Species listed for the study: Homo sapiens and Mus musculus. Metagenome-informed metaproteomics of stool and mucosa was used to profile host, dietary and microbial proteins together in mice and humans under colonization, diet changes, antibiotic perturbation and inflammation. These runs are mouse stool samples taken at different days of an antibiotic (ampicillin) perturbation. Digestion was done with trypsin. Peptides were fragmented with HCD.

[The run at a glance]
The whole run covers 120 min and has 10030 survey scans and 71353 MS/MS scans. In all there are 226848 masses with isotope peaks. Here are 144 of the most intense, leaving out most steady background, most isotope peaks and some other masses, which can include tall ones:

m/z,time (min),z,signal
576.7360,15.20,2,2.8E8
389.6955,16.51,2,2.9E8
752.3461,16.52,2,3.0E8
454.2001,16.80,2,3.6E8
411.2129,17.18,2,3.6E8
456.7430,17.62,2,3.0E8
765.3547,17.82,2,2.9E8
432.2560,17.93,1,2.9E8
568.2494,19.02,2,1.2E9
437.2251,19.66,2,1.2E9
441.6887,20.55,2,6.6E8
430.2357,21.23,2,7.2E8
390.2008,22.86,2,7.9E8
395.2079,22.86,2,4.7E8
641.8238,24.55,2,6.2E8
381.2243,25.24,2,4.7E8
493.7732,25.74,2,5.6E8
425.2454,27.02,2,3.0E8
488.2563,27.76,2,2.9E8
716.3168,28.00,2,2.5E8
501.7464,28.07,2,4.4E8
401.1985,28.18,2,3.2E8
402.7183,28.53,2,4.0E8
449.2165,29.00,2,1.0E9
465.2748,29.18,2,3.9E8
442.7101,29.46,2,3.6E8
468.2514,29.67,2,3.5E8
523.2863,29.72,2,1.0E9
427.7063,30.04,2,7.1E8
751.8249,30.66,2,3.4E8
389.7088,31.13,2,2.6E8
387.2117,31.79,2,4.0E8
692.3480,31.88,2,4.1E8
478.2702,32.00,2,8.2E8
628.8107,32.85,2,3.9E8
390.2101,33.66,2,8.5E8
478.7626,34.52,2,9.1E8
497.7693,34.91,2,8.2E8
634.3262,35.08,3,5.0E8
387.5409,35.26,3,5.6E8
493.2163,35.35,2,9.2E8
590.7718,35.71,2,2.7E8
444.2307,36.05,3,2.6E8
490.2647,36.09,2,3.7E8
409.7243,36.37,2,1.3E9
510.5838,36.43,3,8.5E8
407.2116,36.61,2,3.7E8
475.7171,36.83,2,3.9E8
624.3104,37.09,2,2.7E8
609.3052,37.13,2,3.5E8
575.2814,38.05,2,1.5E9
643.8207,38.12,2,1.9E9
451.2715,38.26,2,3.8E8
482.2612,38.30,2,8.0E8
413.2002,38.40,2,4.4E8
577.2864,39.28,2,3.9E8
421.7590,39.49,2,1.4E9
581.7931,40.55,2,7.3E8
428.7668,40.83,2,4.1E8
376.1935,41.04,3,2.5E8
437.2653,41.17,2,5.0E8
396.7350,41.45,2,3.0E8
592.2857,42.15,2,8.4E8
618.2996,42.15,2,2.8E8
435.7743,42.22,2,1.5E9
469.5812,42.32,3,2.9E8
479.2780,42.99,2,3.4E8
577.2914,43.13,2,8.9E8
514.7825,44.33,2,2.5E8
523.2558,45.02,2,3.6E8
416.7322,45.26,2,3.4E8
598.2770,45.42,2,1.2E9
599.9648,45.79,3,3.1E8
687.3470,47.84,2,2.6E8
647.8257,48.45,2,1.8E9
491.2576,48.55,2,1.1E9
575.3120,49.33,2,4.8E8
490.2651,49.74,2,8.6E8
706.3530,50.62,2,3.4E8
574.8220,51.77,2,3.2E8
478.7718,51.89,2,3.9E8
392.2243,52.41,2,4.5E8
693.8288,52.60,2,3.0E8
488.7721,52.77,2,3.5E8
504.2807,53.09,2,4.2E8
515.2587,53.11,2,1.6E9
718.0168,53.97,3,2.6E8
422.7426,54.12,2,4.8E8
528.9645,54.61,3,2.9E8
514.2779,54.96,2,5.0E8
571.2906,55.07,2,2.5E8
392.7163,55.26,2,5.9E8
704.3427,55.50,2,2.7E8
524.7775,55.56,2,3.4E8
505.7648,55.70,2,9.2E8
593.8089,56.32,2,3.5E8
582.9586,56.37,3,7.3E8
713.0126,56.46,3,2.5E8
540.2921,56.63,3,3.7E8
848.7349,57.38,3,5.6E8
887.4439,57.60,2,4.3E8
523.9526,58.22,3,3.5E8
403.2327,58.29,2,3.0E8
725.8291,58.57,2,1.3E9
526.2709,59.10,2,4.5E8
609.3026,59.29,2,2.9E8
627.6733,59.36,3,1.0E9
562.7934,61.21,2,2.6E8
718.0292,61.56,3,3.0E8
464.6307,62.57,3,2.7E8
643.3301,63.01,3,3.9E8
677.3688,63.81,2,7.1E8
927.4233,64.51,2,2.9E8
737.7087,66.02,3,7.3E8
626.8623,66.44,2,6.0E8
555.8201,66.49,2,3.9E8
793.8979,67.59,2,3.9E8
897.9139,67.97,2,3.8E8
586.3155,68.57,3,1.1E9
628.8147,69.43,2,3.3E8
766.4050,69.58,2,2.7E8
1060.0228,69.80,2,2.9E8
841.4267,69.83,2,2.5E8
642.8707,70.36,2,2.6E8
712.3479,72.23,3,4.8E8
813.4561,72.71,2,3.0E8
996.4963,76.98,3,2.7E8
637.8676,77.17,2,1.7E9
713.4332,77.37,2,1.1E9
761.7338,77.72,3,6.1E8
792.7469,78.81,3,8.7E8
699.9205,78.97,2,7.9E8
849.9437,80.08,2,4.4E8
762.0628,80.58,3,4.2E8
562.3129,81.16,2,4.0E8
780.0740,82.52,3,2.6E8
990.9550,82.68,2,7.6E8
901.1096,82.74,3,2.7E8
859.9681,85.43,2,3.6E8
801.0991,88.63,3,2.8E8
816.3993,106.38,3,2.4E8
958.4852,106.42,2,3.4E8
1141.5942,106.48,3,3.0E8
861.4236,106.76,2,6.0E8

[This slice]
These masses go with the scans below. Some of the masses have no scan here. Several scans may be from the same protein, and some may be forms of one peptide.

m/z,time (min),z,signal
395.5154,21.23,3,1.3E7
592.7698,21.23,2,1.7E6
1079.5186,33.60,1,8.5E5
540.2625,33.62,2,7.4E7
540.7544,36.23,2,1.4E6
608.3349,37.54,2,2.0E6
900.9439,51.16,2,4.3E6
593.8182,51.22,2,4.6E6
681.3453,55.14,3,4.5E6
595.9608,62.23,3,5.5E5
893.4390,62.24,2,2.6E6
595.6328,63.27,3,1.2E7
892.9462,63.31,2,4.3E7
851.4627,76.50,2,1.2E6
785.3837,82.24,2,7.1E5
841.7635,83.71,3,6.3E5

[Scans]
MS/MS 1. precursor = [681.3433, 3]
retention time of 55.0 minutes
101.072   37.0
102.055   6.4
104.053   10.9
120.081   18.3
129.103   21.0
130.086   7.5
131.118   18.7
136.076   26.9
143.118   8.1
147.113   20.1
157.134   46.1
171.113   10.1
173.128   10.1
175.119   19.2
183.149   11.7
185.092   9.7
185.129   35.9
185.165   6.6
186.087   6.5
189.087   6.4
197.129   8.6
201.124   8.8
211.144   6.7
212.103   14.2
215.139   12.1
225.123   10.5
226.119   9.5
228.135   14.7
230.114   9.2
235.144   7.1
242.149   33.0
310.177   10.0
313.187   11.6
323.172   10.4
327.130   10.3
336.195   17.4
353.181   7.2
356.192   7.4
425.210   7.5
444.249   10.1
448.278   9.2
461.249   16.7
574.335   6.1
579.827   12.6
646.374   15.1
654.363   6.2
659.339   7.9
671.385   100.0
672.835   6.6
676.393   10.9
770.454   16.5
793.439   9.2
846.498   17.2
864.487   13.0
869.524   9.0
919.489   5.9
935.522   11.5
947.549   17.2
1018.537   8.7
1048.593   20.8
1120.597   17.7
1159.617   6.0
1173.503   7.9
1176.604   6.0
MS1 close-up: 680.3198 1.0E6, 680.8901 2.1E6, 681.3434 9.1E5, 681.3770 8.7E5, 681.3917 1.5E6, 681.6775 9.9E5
Sequence: EKNIC[+57.0215]PNDMAVVPITANR
Posterior probability: 0.90
Interpreted peaks:
102.055 a1
104.053 immonium M
175.119 y1
327.130 PND internal
336.195 y6++
461.249 y4
574.335 y5
654.363 y6-NH3
671.385 y6
770.454 y7
869.524 y8
1173.503 b10

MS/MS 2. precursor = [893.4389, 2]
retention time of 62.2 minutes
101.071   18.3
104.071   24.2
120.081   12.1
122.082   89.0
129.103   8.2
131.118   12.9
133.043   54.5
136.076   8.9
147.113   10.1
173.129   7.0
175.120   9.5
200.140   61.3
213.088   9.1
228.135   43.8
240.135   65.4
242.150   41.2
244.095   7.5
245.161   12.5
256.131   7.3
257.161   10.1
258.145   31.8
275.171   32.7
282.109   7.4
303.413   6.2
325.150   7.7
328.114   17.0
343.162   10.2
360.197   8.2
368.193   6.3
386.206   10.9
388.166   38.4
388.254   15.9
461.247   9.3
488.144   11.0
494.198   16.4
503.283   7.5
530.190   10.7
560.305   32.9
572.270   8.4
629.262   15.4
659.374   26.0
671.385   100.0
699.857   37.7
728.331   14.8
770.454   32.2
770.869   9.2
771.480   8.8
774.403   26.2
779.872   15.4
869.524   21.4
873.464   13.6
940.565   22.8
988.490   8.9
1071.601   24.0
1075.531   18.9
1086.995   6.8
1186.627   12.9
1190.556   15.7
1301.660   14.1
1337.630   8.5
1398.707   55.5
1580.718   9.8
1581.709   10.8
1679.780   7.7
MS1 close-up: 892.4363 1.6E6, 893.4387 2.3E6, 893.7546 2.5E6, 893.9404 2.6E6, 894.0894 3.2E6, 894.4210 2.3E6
Compared with scan 1, this peptide measures about 256.14 Da lighter. The peaks in common include scan 1's y1, y4, y6, y7 and y8.
Sequence: NIC[+57.0215]PN[+0.9840]DMAVVPITANR
Posterior probability: 0.99
Interpreted peaks:
133.043 immonium C(cam)
175.120 y1
200.140 a2
228.135 b2
328.114 PN[+0.9840]D internal
360.197 y3
388.166 b3
461.247 y4
488.144 C[+57.0215]PN[+0.9840]D internal
530.190 PN[+0.9840]DMA internal
629.262 PN[+0.9840]DMAV internal
671.385 y6
699.857 y13++
770.454 y7
770.869 y14-H2O++
779.872 y14++
869.524 y8
940.565 y9
1071.601 y10
1186.627 y11
1301.660 y12
1398.707 y13

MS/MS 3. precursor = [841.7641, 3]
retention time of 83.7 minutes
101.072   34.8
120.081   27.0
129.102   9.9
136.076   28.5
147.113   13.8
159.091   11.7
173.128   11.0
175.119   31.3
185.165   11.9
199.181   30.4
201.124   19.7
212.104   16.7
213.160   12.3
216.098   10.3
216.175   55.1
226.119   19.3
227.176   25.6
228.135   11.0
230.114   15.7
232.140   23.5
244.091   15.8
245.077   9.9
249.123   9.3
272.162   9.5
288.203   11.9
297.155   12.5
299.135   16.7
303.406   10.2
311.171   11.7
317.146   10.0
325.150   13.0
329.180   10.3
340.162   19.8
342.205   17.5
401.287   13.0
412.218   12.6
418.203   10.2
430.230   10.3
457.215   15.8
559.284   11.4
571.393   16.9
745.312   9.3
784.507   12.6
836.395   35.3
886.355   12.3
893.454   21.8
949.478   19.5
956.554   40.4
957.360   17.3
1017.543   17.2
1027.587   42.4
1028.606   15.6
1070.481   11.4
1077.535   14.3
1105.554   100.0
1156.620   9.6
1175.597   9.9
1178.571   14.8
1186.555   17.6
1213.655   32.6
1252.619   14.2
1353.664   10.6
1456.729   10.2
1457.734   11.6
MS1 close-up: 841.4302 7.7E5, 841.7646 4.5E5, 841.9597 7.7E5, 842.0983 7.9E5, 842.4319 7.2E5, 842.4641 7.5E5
Sequence: QQELTHQEHRVMLVNSMNTVK picked at isotope +1
Posterior probability: 0.55
Interpreted peaks:
101.072 a1
129.102 y1-H2O
147.113 y1
893.454 y15++

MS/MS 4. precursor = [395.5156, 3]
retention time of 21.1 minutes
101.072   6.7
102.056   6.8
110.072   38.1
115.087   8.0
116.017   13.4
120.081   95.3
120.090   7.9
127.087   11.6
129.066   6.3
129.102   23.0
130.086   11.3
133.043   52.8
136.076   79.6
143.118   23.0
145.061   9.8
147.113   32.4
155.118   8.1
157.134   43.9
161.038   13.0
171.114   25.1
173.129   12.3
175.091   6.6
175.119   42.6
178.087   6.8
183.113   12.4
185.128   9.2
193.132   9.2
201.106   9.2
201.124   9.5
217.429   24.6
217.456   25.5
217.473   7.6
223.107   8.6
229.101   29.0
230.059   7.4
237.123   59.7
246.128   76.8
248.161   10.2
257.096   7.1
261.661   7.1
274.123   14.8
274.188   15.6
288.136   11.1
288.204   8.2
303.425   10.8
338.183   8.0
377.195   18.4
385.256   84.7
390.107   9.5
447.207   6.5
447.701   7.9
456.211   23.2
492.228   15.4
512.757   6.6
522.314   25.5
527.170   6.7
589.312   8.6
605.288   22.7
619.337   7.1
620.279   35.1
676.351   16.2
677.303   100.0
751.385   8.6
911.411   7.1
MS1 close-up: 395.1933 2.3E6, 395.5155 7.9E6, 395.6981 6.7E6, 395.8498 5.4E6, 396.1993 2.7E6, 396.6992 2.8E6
Sequence: C[+57.0215]LC[+57.0215]NDHPIR
Posterior probability: 0.99
Interpreted peaks:
110.072 immonium H
133.043 a1
175.119 y1
193.132 y3++
246.128 a2
261.661 y4++
274.123 b2
288.204 y2
385.256 y3
390.107 C[+57.0215]ND internal
447.207 y7-H2O++
447.701 y7-NH3++
456.211 y7++
512.757 y8++
522.314 y4
527.170 C[+57.0215]NDH internal
619.337 y5-H2O
751.385 y6
911.411 y7

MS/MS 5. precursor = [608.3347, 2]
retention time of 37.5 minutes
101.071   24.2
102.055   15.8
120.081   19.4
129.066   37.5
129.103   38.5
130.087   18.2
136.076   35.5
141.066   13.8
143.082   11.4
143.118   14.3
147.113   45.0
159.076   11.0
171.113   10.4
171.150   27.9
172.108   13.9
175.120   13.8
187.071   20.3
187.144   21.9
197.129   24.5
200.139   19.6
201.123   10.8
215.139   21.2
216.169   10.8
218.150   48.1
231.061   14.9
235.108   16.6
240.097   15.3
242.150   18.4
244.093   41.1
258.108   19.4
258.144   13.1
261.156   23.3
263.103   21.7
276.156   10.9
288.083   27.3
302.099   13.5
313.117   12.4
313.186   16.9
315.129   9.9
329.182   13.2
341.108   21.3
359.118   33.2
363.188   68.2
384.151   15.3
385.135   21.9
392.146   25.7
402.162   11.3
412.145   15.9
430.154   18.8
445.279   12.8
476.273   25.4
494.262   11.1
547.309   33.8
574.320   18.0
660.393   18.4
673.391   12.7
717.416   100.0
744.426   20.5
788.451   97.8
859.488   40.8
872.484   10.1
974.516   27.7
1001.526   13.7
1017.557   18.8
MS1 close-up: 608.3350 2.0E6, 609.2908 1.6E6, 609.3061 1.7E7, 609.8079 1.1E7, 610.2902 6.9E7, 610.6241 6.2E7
Sequence: LTEQAVEAINK
Posterior probability: 0.99
Interpreted peaks:
101.071 immonium Q
102.055 immonium E
129.103 y1-H2O
130.087 y1-NH3
147.113 y1
187.144 a2
197.129 b2-H2O
215.139 b2
261.156 y2
445.279 y4
574.320 y5
673.391 y6
744.426 y7
872.484 y8
1001.526 y9

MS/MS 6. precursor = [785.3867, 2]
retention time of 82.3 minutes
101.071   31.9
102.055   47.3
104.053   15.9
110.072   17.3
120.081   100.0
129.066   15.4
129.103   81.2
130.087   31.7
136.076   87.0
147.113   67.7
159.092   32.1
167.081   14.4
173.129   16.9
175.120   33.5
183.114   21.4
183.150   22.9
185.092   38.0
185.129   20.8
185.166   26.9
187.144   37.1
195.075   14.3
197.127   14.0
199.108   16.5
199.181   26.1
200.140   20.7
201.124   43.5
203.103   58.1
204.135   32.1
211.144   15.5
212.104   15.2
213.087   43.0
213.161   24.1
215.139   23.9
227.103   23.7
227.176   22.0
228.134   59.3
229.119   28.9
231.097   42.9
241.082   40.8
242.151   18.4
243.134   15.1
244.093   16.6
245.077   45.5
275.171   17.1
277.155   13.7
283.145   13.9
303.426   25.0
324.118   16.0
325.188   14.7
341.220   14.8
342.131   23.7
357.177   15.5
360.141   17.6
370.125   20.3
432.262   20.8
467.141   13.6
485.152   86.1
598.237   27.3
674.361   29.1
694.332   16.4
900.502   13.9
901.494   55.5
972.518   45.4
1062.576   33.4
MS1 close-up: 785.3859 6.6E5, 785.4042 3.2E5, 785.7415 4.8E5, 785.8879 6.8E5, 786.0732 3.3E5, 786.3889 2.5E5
Sequence: Q[-17.0265]EEDLANINQWVK
Posterior probability: 0.70
Interpreted peaks:
101.071 immonium Q
102.055 immonium E
129.103 y1-H2O
130.087 y1-NH3
147.113 y1
159.092 immonium W
213.087 a2
241.082 b2
342.131 a3
370.125 b3
432.262 y3
467.141 b4-H2O
485.152 b4
598.237 b5
674.361 y5
901.494 y7
972.518 y8

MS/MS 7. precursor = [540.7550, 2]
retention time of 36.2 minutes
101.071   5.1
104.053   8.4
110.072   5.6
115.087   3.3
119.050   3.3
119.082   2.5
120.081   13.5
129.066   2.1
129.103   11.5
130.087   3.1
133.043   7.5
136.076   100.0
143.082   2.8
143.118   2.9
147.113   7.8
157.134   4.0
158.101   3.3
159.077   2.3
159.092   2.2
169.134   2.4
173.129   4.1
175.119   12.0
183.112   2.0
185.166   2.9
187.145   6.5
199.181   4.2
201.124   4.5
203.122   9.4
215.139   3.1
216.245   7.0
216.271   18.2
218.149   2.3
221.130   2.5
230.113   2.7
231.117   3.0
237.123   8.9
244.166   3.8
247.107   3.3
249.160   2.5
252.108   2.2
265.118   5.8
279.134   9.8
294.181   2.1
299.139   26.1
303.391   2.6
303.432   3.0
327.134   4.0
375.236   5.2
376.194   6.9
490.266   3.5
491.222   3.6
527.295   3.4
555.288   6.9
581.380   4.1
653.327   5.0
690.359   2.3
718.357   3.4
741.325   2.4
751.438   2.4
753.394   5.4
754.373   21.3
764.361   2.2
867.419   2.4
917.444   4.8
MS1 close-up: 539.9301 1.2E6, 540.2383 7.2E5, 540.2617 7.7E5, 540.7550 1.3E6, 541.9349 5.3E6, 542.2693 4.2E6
Sequence: YYTYN[+0.9840]TVR
Posterior probability: 0.99
Interpreted peaks:
136.076 immonium Y
173.129 TV-CO internal
175.119 y1
183.112 TV-H2O internal
201.124 TV internal
237.123 y4-NH3++
247.107 YT-H2O internal
265.118 YT internal
299.139 a2
327.134 b2
375.236 y3
490.266 y4
653.327 y5
754.373 y6
917.444 y7

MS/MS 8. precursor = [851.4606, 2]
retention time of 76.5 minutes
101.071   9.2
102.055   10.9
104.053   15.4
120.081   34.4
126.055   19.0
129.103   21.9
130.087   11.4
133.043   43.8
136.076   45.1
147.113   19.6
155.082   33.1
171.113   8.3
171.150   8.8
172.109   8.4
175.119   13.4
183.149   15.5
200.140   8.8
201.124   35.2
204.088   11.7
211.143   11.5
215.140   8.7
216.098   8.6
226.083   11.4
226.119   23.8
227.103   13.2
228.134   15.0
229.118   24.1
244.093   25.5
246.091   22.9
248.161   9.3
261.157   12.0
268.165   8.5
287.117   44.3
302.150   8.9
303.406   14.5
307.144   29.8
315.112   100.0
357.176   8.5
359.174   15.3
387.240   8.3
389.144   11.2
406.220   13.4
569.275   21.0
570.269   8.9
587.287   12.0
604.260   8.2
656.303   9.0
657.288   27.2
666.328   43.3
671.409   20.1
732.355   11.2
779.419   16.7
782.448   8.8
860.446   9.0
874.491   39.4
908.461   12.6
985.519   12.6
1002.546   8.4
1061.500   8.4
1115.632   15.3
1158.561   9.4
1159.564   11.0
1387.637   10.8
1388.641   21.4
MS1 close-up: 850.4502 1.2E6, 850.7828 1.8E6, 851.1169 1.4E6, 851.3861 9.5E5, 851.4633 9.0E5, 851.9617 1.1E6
Sequence: EVMNLLQPLN[+203.0794]VTK
Posterior probability: 0.85
Interpreted peaks:
101.071 immonium Q
102.055 a1
104.053 immonium M
129.103 y1-H2O
130.087 y1-NH3
147.113 y1
201.124 a2
229.118 b2
248.161 y2
359.174 MNL internal
569.275 b5-H2O
587.287 b5
874.491 y6
908.461 b8-NH3
985.519 y7-NH3
1002.546 y7
1115.632 y8

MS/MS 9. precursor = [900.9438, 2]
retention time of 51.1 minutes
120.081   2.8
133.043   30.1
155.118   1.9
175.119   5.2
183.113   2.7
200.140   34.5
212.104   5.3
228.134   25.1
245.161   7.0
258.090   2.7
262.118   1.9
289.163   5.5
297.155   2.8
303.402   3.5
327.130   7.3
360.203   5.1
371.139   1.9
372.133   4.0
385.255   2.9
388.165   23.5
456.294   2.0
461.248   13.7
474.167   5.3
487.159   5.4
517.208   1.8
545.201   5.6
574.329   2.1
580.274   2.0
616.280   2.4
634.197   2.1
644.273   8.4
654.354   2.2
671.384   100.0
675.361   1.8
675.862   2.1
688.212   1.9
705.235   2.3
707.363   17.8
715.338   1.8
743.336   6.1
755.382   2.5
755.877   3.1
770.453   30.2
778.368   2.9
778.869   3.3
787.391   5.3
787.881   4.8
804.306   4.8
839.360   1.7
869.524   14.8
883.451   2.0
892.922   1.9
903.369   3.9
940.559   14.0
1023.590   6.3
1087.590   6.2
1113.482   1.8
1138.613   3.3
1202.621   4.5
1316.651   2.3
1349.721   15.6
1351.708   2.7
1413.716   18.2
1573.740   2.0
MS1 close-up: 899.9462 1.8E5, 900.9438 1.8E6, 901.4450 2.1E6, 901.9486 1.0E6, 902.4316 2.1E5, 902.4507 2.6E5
Compared with scan 2, this peptide measures about 15.01 Da heavier. Shared peaks include scan 2's b3, y1, y3, y4, y6, y7, y8 and y9. Shifted by that mass, divided by the ion's charge: scan 2's y12 to 1316.651, y13 to 1413.716, y13++ to 707.363.
Sequence: NIC[+57.0215]PNDM[+15.9949]AVVPITANR
Posterior probability: 0.99
Interpreted peaks:
133.043 immonium C(cam)
175.119 y1
200.140 a2
212.104 PN internal
228.134 b2
258.090 C[+57.0215]P internal
289.163 y2
327.130 PND internal
360.203 y3
371.139 b3-NH3
372.133 C[+57.0215]PN internal
388.165 b3
461.248 y4
474.167 PNDM[+15.9949] internal
487.159 C[+57.0215]PND internal
545.201 PNDM[+15.9949]A internal
574.329 y5
644.273 PNDM[+15.9949]AV internal
654.354 y6-NH3
671.384 y6
675.361 y13-CH4SO++
675.862 y13-CH4SO++ 13C
707.363 y13++
770.453 y7
778.368 y14-H2O++
778.869 y14-NH3++
869.524 y8
940.559 y9
1023.590 y10-CH4SO
1087.590 y10
1113.482 b10-NH3
1202.621 y11
1316.651 y12
1349.721 y13-CH4SO
1413.716 y13
1573.740 y14

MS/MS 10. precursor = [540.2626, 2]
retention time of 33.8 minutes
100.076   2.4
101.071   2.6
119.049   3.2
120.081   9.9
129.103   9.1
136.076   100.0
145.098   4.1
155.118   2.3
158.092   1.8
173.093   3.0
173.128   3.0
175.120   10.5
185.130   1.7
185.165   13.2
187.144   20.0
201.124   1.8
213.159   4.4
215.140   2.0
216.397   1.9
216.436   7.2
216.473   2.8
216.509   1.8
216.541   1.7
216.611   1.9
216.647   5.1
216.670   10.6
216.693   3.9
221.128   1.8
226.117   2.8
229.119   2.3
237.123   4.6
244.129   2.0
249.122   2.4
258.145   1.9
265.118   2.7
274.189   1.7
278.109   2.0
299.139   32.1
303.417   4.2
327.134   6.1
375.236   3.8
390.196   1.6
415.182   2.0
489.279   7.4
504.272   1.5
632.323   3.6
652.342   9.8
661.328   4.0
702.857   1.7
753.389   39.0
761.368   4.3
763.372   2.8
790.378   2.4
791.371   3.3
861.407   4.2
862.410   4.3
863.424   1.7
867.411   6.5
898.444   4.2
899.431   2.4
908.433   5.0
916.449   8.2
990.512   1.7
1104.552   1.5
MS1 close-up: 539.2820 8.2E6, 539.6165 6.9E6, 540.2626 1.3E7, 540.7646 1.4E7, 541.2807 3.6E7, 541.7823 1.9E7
Relative to scan 7, the neutral mass is about 0.98 Da lighter. Shared peaks include that scan's b2, y1 and y3. Shifted by that mass: scan 7's y4 to 489.279, y5 to 652.342, y6 to 753.389, y7 to 916.449.
Sequence: YYTYNTVR
Posterior probability: 0.99
Interpreted peaks:
136.076 immonium Y
158.092 y1-NH3
173.128 TV-CO internal
175.120 y1
201.124 TV internal
237.123 YT-CO internal
265.118 YT internal
274.189 y2
299.139 a2
327.134 b2
375.236 y3
489.279 y4
652.342 y5
753.389 y6
898.444 y7-H2O
899.431 y7-NH3
916.449 y7

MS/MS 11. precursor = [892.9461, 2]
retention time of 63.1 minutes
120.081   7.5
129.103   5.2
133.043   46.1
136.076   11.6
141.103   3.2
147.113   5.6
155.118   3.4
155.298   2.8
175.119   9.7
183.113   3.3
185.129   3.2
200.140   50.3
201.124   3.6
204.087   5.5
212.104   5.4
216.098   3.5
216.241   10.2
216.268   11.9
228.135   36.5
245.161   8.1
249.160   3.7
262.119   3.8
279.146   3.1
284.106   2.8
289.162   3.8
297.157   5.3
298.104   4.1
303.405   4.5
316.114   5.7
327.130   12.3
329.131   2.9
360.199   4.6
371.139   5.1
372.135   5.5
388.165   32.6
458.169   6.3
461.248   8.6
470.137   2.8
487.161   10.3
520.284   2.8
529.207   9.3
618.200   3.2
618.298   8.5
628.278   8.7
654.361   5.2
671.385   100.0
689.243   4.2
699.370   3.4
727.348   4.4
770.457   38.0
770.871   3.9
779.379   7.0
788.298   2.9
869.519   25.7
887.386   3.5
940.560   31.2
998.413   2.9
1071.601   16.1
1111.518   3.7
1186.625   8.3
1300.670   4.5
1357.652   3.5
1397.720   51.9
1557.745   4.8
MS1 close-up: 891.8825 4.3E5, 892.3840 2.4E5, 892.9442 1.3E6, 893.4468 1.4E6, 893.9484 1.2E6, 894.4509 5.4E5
Relative to scan 2, this peptide measures about 0.99 Da lighter. The peaks in common include that scan's y3, y4, y6, y7, y8, y9, y10 and y11. Shifted by that mass, divided by the ion's charge: scan 2's y12 to 1300.670, y13 to 1397.720, y13++ to 699.370, y14++ to 779.379.
Sequence: NIC[+57.0215]PNDMAVVPITANR
Posterior probability: 0.99
Interpreted peaks:
133.043 immonium C(cam)
175.119 y1
200.140 a2
212.104 PN internal
228.135 b2
289.162 y2
327.130 PND internal
360.199 y3
371.139 b3-NH3
372.135 C[+57.0215]PN internal
388.165 b3
458.169 PNDM internal
461.248 y4
487.161 C[+57.0215]PND internal
529.207 PNDMA internal
628.278 PNDMAV internal
654.361 y6-NH3
671.385 y6
699.370 y13++
770.457 y7
770.871 y14-NH3++
779.379 y14++
869.519 y8
940.560 y9
998.413 b9-NH3
1071.601 y10
1186.625 y11
1300.670 y12
1397.720 y13
1557.745 y14

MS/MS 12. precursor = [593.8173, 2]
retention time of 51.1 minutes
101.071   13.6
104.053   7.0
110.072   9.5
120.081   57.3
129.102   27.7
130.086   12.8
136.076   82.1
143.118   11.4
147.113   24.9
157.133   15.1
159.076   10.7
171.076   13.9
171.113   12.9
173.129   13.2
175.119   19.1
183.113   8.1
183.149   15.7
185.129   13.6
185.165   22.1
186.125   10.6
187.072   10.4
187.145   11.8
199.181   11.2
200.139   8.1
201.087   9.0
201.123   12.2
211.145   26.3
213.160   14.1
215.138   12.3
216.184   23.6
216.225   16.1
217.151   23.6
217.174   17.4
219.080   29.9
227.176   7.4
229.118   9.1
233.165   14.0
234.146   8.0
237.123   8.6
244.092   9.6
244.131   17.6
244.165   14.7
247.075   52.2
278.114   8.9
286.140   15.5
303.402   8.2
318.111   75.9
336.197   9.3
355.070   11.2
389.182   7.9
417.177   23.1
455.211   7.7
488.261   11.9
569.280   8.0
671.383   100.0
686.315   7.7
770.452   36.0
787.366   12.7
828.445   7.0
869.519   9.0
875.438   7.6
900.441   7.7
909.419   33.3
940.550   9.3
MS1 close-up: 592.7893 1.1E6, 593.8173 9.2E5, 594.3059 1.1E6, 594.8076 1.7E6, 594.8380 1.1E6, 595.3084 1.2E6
Relative to scan 11, this peptide measures about 598.26 Da lighter. Recurring here: scan 11's y1, y6, y7, y8 and y9.
Sequence: DMAVVPITANR
Posterior probability: 0.99
Interpreted peaks:
104.053 immonium M
175.119 y1
219.080 a2
247.075 b2
318.111 b3
336.197 y6++
389.182 a4
417.177 b4
671.383 y6
770.452 y7
869.519 y8
940.550 y9

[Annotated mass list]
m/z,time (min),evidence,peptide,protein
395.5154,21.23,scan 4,C[+57.0215]LC[+57.0215]NDHPIR,Pip
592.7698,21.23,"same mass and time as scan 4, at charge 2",C[+57.0215]LC[+57.0215]NDHPIR,Pip
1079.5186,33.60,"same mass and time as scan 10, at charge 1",YYTYNTVR,Pip
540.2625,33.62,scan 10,YYTYNTVR,Pip
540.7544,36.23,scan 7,YYTYN[+0.9840]TVR,Pip
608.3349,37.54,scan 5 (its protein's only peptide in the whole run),LTEQAVEAINK,Cpped1 (rests on one peptide)
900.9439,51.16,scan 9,NIC[+57.0215]PNDM[+15.9949]AVVPITANR,Pip
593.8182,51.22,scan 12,DMAVVPITANR,Pip
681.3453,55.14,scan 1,EKNIC[+57.0215]PNDMAVVPITANR,Pip
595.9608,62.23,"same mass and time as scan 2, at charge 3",NIC[+57.0215]PN[+0.9840]DMAVVPITANR,Pip
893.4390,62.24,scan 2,NIC[+57.0215]PN[+0.9840]DMAVVPITANR,Pip
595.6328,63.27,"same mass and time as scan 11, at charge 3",NIC[+57.0215]PNDMAVVPITANR,Pip
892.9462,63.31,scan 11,NIC[+57.0215]PNDMAVVPITANR,Pip
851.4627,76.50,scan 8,EVMNLLQPLN[+203.0794]VTK,Cpq
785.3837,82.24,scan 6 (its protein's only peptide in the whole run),Q[-17.0265]EEDLANINQWVK (uncertain),"Serpinf2, if the peptide is right (rests on one peptide)"
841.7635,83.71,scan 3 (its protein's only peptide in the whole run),QQELTHQEHRVMLVNSMNTVK picked at isotope +1 (uncertain),"Vcl, if the peptide is right (rests on one peptide)"

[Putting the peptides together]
- Scans 1, 2, 4, 7, 9, 10, 11 and 12: 5 peptides of Prolactin-inducible protein homolog (Pip, P02816, Mus musculus). These scans cover residues 89-97 and 119-144 of its 146 residues.